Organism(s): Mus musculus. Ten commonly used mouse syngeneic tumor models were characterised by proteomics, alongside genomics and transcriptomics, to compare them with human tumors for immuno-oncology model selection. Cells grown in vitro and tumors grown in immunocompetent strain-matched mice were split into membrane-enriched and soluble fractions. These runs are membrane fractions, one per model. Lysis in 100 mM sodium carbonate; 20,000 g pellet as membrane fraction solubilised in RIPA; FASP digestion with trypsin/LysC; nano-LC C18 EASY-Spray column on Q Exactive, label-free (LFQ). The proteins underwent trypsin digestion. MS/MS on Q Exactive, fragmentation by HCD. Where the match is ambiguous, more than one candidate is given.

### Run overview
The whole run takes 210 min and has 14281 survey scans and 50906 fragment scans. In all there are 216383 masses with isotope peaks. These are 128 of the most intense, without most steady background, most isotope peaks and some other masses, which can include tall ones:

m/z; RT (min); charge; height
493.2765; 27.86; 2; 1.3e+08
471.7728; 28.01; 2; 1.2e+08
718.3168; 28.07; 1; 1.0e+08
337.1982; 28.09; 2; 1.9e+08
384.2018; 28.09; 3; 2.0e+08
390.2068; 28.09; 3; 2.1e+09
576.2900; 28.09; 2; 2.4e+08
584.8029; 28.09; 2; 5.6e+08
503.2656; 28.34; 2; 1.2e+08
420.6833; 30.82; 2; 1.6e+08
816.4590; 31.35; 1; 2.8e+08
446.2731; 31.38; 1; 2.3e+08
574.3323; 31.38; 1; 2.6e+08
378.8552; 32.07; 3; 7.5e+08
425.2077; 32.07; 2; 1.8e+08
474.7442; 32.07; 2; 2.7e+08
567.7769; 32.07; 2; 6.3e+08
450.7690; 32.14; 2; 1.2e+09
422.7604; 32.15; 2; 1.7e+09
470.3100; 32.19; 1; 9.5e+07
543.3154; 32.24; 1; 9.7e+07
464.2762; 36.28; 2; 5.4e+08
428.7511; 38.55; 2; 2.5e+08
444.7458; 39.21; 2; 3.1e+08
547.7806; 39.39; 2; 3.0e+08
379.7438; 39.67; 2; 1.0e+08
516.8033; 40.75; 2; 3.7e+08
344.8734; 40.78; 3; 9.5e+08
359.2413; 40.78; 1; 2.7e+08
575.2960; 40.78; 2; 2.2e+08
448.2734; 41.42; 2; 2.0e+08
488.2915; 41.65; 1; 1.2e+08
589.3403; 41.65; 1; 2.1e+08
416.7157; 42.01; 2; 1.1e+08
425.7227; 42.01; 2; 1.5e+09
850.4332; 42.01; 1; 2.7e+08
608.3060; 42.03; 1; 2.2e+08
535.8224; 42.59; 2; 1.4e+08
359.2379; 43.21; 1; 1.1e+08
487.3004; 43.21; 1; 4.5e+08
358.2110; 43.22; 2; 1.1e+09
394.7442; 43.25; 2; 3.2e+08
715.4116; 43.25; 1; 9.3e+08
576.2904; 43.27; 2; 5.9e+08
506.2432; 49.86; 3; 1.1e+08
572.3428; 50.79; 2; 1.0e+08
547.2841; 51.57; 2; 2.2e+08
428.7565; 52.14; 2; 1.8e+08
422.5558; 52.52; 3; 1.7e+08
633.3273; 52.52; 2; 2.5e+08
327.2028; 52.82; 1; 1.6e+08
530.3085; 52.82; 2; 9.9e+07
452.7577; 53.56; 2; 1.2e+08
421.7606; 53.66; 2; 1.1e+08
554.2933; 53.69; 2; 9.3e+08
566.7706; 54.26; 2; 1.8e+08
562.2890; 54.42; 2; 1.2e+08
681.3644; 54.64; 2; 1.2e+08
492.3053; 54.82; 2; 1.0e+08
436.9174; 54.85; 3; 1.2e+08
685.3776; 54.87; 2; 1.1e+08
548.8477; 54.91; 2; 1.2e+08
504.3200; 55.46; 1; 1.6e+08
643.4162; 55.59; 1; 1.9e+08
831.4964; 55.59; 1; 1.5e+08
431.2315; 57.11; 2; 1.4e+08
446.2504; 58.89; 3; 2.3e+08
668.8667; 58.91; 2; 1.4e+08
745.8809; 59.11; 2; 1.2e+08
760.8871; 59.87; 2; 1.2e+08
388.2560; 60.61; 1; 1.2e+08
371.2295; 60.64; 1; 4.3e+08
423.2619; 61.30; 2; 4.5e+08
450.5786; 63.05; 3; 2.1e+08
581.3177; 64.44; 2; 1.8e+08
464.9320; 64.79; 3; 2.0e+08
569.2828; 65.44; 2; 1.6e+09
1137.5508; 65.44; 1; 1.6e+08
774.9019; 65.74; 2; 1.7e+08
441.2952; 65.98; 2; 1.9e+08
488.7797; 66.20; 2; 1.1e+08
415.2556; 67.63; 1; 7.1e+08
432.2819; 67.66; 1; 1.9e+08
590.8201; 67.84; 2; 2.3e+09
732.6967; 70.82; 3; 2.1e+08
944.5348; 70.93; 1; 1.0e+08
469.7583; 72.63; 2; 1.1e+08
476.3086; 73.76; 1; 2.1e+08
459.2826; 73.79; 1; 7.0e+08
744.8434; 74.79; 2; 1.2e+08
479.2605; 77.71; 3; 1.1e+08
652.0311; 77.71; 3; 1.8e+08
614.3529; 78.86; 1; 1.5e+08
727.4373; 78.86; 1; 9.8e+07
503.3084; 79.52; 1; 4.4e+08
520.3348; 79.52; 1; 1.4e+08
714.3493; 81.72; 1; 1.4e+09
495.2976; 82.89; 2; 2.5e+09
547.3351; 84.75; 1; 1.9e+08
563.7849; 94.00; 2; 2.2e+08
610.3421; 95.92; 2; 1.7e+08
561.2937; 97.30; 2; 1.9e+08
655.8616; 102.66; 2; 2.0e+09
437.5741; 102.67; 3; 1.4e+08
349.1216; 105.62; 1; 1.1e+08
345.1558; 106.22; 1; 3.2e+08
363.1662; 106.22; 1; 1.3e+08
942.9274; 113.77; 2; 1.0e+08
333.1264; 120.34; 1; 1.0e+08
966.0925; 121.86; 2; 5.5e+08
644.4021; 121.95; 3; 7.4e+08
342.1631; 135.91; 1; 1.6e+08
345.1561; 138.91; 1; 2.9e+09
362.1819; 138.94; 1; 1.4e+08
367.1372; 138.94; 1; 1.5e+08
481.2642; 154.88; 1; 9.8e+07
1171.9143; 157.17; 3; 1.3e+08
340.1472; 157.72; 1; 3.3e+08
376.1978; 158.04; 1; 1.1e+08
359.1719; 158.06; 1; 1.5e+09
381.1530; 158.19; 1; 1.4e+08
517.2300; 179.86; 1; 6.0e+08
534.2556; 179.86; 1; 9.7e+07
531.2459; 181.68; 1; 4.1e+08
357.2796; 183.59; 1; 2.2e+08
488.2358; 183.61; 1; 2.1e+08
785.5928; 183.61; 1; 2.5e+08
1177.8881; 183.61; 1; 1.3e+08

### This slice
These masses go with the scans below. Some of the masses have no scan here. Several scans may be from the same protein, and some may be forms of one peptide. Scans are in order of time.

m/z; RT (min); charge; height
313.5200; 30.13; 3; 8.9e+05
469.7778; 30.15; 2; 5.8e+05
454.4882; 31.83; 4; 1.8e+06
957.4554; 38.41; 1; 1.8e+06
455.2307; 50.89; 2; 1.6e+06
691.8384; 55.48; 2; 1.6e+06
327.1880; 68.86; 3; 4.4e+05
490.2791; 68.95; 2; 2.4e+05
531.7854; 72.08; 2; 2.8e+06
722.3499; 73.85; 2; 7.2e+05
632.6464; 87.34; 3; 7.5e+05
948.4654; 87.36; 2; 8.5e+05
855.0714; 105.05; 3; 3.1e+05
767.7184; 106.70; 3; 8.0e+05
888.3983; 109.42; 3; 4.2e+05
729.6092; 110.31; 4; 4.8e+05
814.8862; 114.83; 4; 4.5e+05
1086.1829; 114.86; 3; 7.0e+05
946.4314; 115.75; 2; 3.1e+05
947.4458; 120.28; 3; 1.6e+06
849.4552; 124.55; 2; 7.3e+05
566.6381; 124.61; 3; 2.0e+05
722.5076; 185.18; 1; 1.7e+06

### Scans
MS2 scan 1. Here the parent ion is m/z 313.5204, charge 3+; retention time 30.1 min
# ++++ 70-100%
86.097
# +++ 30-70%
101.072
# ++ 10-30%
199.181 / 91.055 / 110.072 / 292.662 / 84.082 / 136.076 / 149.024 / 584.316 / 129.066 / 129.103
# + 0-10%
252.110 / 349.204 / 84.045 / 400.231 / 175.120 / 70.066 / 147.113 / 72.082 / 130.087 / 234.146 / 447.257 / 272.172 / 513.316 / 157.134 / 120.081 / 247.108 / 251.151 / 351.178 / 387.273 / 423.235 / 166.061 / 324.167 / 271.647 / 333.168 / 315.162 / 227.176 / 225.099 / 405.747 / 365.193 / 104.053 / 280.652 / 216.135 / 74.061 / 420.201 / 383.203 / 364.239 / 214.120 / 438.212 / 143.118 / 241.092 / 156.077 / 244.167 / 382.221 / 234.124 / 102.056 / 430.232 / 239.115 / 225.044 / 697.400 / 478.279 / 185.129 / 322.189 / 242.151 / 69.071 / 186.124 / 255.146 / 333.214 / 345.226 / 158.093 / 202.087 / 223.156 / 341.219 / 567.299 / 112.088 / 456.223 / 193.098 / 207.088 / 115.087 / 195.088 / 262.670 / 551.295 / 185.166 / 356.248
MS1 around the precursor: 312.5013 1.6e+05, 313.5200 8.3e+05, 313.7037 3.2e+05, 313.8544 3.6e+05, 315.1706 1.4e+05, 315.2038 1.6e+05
Suggested sequence: GALIHNVSK
Estimated confidence: firm
Protein: 1-phosphatidylinositol 4,5-bisphosphate phosphodiesterase gamma-2 (Plcg2, Q8CIH5)
Fragment assignments: 147.113 [y1], 74.061 [y1++], 234.146 [y2], 333.214 [y3], 447.257 [y4], 584.316 [y5], 292.662 [y5++], 697.400 [y6], 349.204 [y6++], 405.747 [y7++], 129.066 [b2], 242.151 [b3], 129.103 [y1-H2O], 130.087 [y1-NH3], 216.135 [y2-H2O], 430.232 [y4-NH3], 101.072 [a2], 157.134 [int(AL-CO)], 185.129 [int(AL)], 186.124 [int(NV-CO)], 199.181 [int(LI-CO)], 214.120 [int(NV)], 223.156 [int(IH-CO)], 227.176 [int(LI)], 251.151 [int(IH)], 252.110 [int(HN)], 351.178 [int(HNV)], 365.193 [int(IHN)], 438.212 [int(HNVS)], 478.279 [int(LIHN)], 72.082 [immonium V], 84.082 [immonium K-NH3], 86.097 [immonium L/I], 110.072 [immonium H]

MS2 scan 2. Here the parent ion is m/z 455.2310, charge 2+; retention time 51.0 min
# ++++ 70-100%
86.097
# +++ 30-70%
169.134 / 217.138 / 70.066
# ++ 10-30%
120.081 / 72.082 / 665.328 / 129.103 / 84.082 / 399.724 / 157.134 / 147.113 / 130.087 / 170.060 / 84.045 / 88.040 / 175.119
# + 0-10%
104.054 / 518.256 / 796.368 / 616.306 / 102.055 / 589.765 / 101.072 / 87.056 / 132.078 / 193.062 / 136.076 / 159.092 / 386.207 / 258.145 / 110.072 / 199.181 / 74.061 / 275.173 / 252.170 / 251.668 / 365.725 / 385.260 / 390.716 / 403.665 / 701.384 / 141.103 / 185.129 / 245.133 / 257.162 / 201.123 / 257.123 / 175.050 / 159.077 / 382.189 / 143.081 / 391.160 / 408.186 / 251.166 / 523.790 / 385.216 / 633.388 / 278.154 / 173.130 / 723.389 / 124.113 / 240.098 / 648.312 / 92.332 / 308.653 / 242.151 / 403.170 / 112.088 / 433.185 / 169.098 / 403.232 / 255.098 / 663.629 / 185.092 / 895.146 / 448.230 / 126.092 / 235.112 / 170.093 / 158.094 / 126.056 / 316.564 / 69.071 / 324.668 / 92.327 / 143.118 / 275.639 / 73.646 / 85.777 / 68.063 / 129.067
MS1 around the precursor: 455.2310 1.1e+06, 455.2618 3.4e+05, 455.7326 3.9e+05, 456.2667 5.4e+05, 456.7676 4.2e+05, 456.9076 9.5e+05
Suggested sequence: LMFDQQK
Estimated confidence: firm
Protein: 1-phosphatidylinositol 4,5-bisphosphate phosphodiesterase gamma-2 (Plcg2, Q8CIH5)
Fragment assignments: 147.113 [y1], 275.173 [y2], 403.232 [y3], 518.256 [y4], 665.328 [y5], 796.368 [y6], 245.133 [b2], 129.103 [y1-H2O], 130.087 [y1-NH3], 257.162 [y2-H2O], 258.145 [y2-NH3], 386.207 [y3-NH3], 217.138 [a2], 391.160 [int(FDQ)], 84.045 [immonium Q-NH3], 84.082 [immonium K-NH3], 86.097 [immonium L/I], 88.040 [immonium D], 101.072 [immonium Q], 104.054 [immonium M], 120.081 [immonium F]

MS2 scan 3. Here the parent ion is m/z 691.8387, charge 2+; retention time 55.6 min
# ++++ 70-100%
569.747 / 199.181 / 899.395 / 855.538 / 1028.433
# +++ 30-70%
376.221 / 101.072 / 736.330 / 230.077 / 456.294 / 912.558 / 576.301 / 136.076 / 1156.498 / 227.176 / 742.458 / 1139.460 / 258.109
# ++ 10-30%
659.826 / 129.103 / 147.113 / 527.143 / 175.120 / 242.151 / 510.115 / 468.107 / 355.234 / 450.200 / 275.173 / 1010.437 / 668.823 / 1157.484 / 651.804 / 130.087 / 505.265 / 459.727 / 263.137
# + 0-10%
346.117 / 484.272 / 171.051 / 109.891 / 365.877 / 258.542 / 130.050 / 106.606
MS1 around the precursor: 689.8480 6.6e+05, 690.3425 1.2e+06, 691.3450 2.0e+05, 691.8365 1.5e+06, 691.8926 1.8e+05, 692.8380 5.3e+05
Suggested sequence: LLQEYC[Carbamidomethyl]AETGAK
Estimated confidence: firm
Protein: 1-phosphatidylinositol 4,5-bisphosphate phosphodiesterase gamma-2 (Plcg2, Q8CIH5)
Fragment assignments: 147.113 [y1], 275.173 [y3], 376.221 [y4], 505.265 [y5], 576.301 [y6], 736.330 [y7], 899.395 [y8], 450.200 [y8++], 1028.433 [y9], 1156.498 [y10], 227.176 [b2], 355.234 [b3], 484.272 [b4], 129.103 [y1-H2O], 130.087 [y1-NH3], 1010.437 [y9-H2O], 1139.460 [y10-NH3], 569.747 [y10-H2O++], 199.181 [a2], 242.151 [int(LQ)], 258.109 [int(QE)], 101.072 [immonium Q], 136.076 [immonium Y]

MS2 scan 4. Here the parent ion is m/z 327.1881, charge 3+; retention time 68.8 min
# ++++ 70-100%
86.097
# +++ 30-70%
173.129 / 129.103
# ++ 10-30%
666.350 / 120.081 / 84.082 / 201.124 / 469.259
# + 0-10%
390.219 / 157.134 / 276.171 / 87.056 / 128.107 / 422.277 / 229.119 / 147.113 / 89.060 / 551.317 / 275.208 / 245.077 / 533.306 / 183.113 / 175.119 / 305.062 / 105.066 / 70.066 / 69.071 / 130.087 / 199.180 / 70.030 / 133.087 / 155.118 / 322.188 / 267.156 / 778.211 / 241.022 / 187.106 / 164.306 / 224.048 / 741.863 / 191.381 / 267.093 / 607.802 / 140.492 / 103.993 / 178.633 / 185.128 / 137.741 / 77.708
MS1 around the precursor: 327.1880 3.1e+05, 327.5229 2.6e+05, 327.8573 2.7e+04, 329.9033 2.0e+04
Suggested sequence: SILDEFKK
Estimated confidence: firm
Protein: 1-phosphatidylinositol 4,5-bisphosphate phosphodiesterase gamma-2 (Plcg2, Q8CIH5)
Fragment assignments: 147.113 [y1], 275.208 [y2], 422.277 [y3], 551.317 [y4], 666.350 [y5], 390.219 [y6++], 201.124 [b2], 129.103 [y1-H2O], 130.087 [y1-NH3], 533.306 [y4-H2O], 267.156 [y4-H2O++], 183.113 [b2-H2O], 173.129 [a2], 229.119 [int(LD)], 245.077 [int(DE)], 276.171 [int(FK)], 84.082 [immonium K-NH3], 86.097 [immonium L/I], 120.081 [immonium F]

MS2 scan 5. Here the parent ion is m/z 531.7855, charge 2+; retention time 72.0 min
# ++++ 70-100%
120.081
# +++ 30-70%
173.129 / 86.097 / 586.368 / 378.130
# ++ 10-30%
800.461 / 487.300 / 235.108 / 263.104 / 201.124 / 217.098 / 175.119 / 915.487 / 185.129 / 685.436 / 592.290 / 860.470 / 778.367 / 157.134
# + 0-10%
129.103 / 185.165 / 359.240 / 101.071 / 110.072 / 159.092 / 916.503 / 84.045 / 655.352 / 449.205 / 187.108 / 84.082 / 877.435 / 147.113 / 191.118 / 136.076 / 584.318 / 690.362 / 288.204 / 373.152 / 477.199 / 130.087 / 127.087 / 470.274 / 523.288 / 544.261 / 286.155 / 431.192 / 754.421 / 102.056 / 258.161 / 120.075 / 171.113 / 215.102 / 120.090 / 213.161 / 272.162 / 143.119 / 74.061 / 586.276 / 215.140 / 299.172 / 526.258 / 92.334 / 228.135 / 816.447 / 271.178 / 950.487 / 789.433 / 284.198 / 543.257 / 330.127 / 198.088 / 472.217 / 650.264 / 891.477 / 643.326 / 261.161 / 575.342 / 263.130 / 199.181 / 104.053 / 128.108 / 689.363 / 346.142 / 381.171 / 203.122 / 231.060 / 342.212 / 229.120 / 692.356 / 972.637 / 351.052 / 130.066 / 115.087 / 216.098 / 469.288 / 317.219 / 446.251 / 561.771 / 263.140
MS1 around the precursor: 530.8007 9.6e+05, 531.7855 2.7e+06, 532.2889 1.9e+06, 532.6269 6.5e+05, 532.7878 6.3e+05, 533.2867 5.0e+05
Suggested sequence: FDDVVQAIR
Estimated confidence: firm
Protein: 1-phosphatidylinositol 4,5-bisphosphate phosphodiesterase gamma-2 (Plcg2, Q8CIH5)
Fragment assignments: 175.119 [y1], 288.204 [y2], 359.240 [y3], 487.300 [y4], 586.368 [y5], 685.436 [y6], 800.461 [y7], 915.487 [y8], 263.104 [b2], 378.130 [b3], 477.199 [b4], 271.178 [y2-NH3], 342.212 [y3-NH3], 469.288 [y4-H2O], 470.274 [y4-NH3], 235.108 [a2], 449.205 [a4], 157.134 [int(AI-CO)], 185.129 [int(AI)], 187.108 [int(DV-CO)], 215.102 [int(DV)], 228.135 [int(VQ)], 231.060 [int(DD)], 299.172 [int(VQA)], 84.045 [immonium Q-NH3], 86.097 [immonium L/I], 101.071 [immonium Q], 120.081 [immonium F]

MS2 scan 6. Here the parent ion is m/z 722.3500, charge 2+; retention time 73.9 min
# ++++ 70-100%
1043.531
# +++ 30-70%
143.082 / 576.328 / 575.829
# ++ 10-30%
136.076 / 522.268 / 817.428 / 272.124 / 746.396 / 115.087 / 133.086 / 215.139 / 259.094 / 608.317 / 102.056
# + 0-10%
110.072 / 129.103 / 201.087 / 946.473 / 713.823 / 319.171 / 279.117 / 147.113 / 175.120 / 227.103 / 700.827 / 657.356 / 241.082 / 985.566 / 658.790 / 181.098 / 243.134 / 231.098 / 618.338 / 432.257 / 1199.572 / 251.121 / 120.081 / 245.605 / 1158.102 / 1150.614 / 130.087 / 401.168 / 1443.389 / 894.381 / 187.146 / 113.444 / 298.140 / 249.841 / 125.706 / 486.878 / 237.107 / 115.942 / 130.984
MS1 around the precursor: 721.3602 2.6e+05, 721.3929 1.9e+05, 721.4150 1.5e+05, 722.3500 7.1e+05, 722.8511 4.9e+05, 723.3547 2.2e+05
Suggested sequence: AAEEPEAGAWLGSR
Estimated confidence: firm
Protein: Vesicle transport protein SFT2C (Sft2d3, Q9CSV6)
Fragment assignments: 175.120 [y1], 319.171 [y3], 432.257 [y4], 618.338 [y5], 746.396 [y7], 817.428 [y8], 946.473 [y9], 1043.531 [y10], 522.268 [y10++], 143.082 [b2], 272.124 [b3], 401.168 [b4], 115.087 [a2], 201.087 [int(AE)], 227.103 [int(EP)], 231.098 [int(EE-CO)], 241.082 [int(EE-H2O)], 259.094 [int(EE)], 298.140 [int(PEA)], 102.056 [immonium E]

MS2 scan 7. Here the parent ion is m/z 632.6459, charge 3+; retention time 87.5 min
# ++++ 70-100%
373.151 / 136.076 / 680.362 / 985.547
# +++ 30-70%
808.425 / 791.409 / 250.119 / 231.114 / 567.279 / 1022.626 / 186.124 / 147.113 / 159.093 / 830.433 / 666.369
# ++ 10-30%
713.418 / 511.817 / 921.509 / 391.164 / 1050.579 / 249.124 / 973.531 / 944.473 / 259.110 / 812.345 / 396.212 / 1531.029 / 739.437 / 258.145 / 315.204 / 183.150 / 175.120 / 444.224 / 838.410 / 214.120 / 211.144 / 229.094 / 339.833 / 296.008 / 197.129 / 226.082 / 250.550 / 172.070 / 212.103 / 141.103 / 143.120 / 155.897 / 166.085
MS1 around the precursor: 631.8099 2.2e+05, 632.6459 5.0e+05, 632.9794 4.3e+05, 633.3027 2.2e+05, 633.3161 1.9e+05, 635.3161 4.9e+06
Suggested sequence: EFNVNENQLQLYQEK
Estimated confidence: good
Protein: 1-phosphatidylinositol 4,5-bisphosphate phosphodiesterase gamma-2 (Plcg2, Q8CIH5)
Fragment assignments: 147.113 [y1], 567.279 [y4], 680.362 [y5], 808.425 [y6], 921.509 [y7], 391.164 [b3], 258.145 [y2-H2O], 259.110 [b2-H2O], 373.151 [b3-H2O], 249.124 [a2], 186.124 [int(NV-CO)], 214.120 [int(NV)], 136.076 [immonium Y]

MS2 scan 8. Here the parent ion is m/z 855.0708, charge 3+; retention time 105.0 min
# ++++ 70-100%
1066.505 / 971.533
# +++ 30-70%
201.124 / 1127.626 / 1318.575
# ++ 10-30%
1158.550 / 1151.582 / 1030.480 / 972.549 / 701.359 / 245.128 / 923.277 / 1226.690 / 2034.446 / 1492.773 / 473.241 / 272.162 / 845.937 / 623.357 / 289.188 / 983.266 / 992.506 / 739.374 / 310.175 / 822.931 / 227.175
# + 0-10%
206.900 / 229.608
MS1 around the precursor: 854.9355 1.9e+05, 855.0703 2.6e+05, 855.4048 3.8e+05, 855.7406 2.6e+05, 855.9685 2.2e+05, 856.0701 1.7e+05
Suggested sequence: SIAC[Carbamidomethyl]PFVEVEIC[Carbamidomethyl]GAEYDSNKFK
Estimated confidence: good
Protein: 1-phosphatidylinositol 4,5-bisphosphate phosphodiesterase gamma-2 (Plcg2, Q8CIH5)
Fragment assignments: 623.357 [y5], 1030.480 [y8], 1158.550 [y10], 1318.575 [y11], 1066.505 [y18++], 201.124 [b2], 272.162 [b3], 473.241 [int(PFVE)]

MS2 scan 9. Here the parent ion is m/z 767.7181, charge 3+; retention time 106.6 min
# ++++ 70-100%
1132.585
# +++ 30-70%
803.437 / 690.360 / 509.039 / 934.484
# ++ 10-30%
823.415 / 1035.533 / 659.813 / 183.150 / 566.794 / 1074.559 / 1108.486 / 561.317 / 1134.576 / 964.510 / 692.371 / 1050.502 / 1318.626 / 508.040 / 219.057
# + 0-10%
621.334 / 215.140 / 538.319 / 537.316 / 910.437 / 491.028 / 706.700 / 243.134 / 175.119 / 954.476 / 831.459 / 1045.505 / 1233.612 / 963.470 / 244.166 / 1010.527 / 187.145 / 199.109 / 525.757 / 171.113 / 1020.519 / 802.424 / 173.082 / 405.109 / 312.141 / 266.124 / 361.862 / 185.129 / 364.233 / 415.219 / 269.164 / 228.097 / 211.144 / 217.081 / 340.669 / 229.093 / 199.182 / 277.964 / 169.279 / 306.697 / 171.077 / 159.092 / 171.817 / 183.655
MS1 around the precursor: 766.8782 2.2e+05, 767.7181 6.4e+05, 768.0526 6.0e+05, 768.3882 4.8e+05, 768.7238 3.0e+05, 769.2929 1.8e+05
Suggested sequence: ILHQEAMSASTPTMIESWLR
Estimated confidence: firm
Protein: 1-phosphatidylinositol 4,5-bisphosphate phosphodiesterase gamma-2 (Plcg2, Q8CIH5)
Fragment assignments: 175.119 [y1], 561.317 [y4], 690.360 [y5], 803.437 [y6], 934.484 [y7], 1035.533 [y8], 1132.585 [y9], 566.794 [y9++], 1233.612 [y10], 364.233 [b3], 621.334 [b5], 692.371 [b6], 823.415 [b7], 910.437 [b8], 963.470 [b9-H2O], 1050.502 [b10-H2O], 525.757 [b10-H2O++], 199.182 [a2], 171.113 [int(TP-CO)], 199.109 [int(TP)], 215.140 [int(IE-CO)], 217.081 [int(ES)], 243.134 [int(IE)], 266.124 [int(HQ)], 159.092 [immonium W]

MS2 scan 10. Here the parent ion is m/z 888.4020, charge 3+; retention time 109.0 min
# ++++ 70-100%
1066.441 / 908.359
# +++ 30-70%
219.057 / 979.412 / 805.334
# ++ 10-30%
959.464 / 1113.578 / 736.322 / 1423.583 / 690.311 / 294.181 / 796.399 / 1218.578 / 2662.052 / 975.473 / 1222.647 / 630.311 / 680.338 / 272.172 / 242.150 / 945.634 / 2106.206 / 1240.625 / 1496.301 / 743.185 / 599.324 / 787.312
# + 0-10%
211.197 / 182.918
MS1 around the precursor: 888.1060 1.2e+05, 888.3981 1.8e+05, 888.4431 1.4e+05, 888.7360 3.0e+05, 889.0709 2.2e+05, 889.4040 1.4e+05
Suggested sequence: IQQYFPSNYVEDISAGDAEEMEK
Estimated confidence: good
Protein: 1-phosphatidylinositol 4,5-bisphosphate phosphodiesterase gamma-2 (Plcg2, Q8CIH5)
Fragment assignments: 736.322 [y6], 908.359 [y8], 979.412 [y9], 1066.441 [y10], 1423.583 [y13], 242.150 [b2], 680.338 [b5], 690.311 [int(PSNYVE)]

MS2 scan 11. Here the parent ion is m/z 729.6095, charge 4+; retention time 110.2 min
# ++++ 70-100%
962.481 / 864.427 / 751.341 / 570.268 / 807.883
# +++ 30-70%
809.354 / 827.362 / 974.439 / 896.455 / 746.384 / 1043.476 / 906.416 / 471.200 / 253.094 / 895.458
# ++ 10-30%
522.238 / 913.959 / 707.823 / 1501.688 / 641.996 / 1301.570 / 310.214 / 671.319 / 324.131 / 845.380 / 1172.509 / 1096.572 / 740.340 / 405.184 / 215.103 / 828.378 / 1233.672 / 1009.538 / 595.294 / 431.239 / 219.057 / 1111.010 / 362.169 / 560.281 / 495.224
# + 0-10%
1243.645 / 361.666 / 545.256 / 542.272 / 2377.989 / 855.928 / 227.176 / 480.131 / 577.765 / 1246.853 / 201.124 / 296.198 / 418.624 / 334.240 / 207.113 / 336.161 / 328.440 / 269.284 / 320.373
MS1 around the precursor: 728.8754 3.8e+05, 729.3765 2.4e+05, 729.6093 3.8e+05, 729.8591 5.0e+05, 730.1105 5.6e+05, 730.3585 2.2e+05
Suggested sequence: DHAFVTSSFPVILSIEEHC[Carbamidomethyl]SVEQQR
Estimated confidence: firm
Protein: 1-phosphatidylinositol 4,5-bisphosphate phosphodiesterase gamma-2 (Plcg2, Q8CIH5)
Fragment assignments: 431.239 [y3], 560.281 [y4], 746.384 [y6], 906.416 [y7], 1043.476 [y8], 522.238 [y8++], 1172.509 [y9], 1301.570 [y10], 707.823 [y11++], 1501.688 [y12], 751.341 [y12++], 807.883 [y13++], 864.427 [y14++], 913.959 [y15++], 962.481 [y16++], 641.996 [y16+++], 253.094 [b2], 324.131 [b3], 471.200 [b4], 570.268 [b5], 671.319 [b6], 336.161 [b6++], 845.380 [b8], 545.256 [b10++], 542.272 [y4-H2O], 577.765 [y9-H2O++], 740.340 [b7-H2O], 827.362 [b8-H2O], 974.439 [b9-H2O], 201.124 [int(VT)], 227.176 [int(IL)], 310.214 [int(PVI)]

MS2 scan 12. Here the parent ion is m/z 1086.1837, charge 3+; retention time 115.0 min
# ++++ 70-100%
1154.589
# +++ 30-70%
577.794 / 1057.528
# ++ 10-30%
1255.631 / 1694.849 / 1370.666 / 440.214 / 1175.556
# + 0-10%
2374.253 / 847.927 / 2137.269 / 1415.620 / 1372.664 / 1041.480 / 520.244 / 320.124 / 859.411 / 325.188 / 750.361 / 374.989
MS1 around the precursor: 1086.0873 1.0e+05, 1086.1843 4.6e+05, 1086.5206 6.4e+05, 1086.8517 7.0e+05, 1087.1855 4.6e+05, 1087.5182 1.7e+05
Suggested sequence: LSFGDDIEQAVEEEPVQDTPPTELHFGEK
Estimated confidence: good
Protein: 1-phosphatidylinositol 4,5-bisphosphate phosphodiesterase gamma-2 (Plcg2, Q8CIH5)
Fragment assignments: 1057.528 [y9], 1154.589 [y10], 577.794 [y10++], 1255.631 [y11], 1370.666 [y12], 1694.849 [y15], 847.927 [y15++], 1041.480 [y18++], 520.244 [b5], 1175.556 [b11], 1415.620 [b13-H2O], 320.124 [int(FGD)], 325.188 [int(PVQ)], 440.214 [int(PVQD)]

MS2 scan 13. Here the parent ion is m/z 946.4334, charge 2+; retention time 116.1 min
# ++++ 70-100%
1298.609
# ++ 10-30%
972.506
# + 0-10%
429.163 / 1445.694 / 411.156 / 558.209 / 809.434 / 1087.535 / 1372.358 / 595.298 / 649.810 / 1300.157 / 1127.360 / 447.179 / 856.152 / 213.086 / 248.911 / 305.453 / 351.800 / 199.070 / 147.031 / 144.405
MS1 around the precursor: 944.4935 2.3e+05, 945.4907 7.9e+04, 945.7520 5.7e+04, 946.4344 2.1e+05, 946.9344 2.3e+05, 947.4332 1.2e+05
Suggested sequence: ESETFPNDYTLSFWR
Estimated confidence: good
Protein: 1-phosphatidylinositol 4,5-bisphosphate phosphodiesterase gamma-2 (Plcg2, Q8CIH5)
Fragment assignments: 595.298 [y4], 809.434 [y6], 972.506 [y7], 1087.535 [y8], 1298.609 [y10], 649.810 [y10++], 1445.694 [y11], 447.179 [b4], 199.070 [b2-H2O], 429.163 [b4-H2O]

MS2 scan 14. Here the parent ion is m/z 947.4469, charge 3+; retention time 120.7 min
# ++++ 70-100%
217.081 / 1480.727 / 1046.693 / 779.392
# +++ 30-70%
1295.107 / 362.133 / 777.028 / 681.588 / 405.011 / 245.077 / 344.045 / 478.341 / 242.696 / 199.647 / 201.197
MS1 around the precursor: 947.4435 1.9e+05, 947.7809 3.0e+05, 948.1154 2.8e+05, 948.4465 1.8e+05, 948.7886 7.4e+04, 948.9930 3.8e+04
Suggested sequence: none found

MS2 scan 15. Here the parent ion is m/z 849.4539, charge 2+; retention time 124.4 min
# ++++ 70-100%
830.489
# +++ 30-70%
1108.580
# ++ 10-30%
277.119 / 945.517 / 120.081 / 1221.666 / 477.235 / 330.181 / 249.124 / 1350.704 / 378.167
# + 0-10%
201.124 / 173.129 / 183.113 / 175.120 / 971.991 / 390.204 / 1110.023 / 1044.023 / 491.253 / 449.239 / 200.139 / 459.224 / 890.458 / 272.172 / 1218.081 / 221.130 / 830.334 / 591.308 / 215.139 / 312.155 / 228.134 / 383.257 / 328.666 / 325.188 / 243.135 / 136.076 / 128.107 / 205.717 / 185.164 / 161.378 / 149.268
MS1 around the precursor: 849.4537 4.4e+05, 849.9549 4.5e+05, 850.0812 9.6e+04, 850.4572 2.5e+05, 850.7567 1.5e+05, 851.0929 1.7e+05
Suggested sequence: VTFEIYDPNLAFLR
Estimated confidence: firm
Protein: 1-phosphatidylinositol 4,5-bisphosphate phosphodiesterase gamma-2 (Plcg2, Q8CIH5)
Fragment assignments: 175.120 [y1], 830.489 [y7], 945.517 [y8], 1108.580 [y9], 1221.666 [y10], 1350.704 [y11], 201.124 [b2], 477.235 [b4], 183.113 [b2-H2O], 330.181 [b3-H2O], 459.224 [b4-H2O], 173.129 [a2], 449.239 [a4], 200.139 [int(NL-CO)], 215.139 [int(EI-CO)], 221.130 [int(TF-CO)], 228.134 [int(NL)], 243.135 [int(EI)], 249.124 [int(TF)], 277.119 [int(FE)], 325.188 [int(PNL)], 378.167 [int(TFE)], 390.204 [int(FEI)], 491.253 [int(TFEI)], 120.081 [immonium F], 136.076 [immonium Y]

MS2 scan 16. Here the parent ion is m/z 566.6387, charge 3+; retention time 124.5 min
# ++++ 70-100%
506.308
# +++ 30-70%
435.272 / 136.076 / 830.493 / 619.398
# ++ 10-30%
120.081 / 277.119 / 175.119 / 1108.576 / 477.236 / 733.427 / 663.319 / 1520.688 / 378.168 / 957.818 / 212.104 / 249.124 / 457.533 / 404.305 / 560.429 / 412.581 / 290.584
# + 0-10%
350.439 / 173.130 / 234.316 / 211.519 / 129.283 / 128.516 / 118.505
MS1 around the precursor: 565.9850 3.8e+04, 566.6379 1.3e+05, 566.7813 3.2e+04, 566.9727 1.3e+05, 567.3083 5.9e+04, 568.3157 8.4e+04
Same neutral mass as scan 15, at another charge and at about the same time. Recurring here: that scan's b4, y1, y7 and y9.
Suggested sequence: VTFEIYDPNLAFLR
Estimated confidence: firm
Protein: 1-phosphatidylinositol 4,5-bisphosphate phosphodiesterase gamma-2 (Plcg2, Q8CIH5)
Fragment assignments: 175.119 [y1], 435.272 [y3], 506.308 [y4], 619.398 [y5], 733.427 [y6], 830.493 [y7], 1108.576 [y9], 477.236 [b4], 173.130 [a2], 212.104 [int(PN)], 249.124 [int(TF)], 277.119 [int(FE)], 378.168 [int(TFE)], 120.081 [immonium F], 136.076 [immonium Y]

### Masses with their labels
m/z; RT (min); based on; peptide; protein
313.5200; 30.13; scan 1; GALIHNVSK; Plcg2
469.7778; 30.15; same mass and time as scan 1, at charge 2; GALIHNVSK; Plcg2
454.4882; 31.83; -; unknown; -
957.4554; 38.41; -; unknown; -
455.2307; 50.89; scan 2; LMFDQQK; Plcg2
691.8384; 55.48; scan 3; LLQEYC[Carbamidomethyl]AETGAK; Plcg2
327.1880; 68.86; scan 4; SILDEFKK; Plcg2
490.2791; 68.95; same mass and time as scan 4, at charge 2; SILDEFKK; Plcg2
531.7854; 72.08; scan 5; FDDVVQAIR; Plcg2
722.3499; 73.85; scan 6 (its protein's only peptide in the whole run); AAEEPEAGAWLGSR; Sft2d3 (rests on one peptide)
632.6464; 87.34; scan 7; EFNVNENQLQLYQEK; Plcg2
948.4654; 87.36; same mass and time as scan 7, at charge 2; EFNVNENQLQLYQEK; Plcg2
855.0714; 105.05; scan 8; SIAC[Carbamidomethyl]PFVEVEIC[Carbamidomethyl]GAEYDSNKFK; Plcg2
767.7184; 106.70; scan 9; ILHQEAMSASTPTMIESWLR; Plcg2
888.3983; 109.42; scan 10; IQQYFPSNYVEDISAGDAEEMEK; Plcg2
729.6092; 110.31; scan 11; DHAFVTSSFPVILSIEEHC[Carbamidomethyl]SVEQQR; Plcg2
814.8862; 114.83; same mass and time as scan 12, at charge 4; LSFGDDIEQAVEEEPVQDTPPTELHFGEK; Plcg2
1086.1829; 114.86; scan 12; LSFGDDIEQAVEEEPVQDTPPTELHFGEK; Plcg2
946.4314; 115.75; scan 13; ESETFPNDYTLSFWR; Plcg2
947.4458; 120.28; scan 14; unknown; -
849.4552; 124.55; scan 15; VTFEIYDPNLAFLR; Plcg2
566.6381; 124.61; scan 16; VTFEIYDPNLAFLR; Plcg2
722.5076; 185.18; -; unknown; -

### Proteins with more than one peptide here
- Scans 1, 2, 3, 4, 5, 7, 8, 9, 10, 11, 12, 13, 15 and 16: 13 peptides of 1-phosphatidylinositol 4,5-bisphosphate phosphodiesterase gamma-2 (Plcg2, Q8CIH5). These scans cover residues 128-147, 209-223, 382-415, 503-531, 546-557, 565-579, 793-801, 815-837, 1079-1100, 1120-1133 and 1234-1248 of its 1265 residues.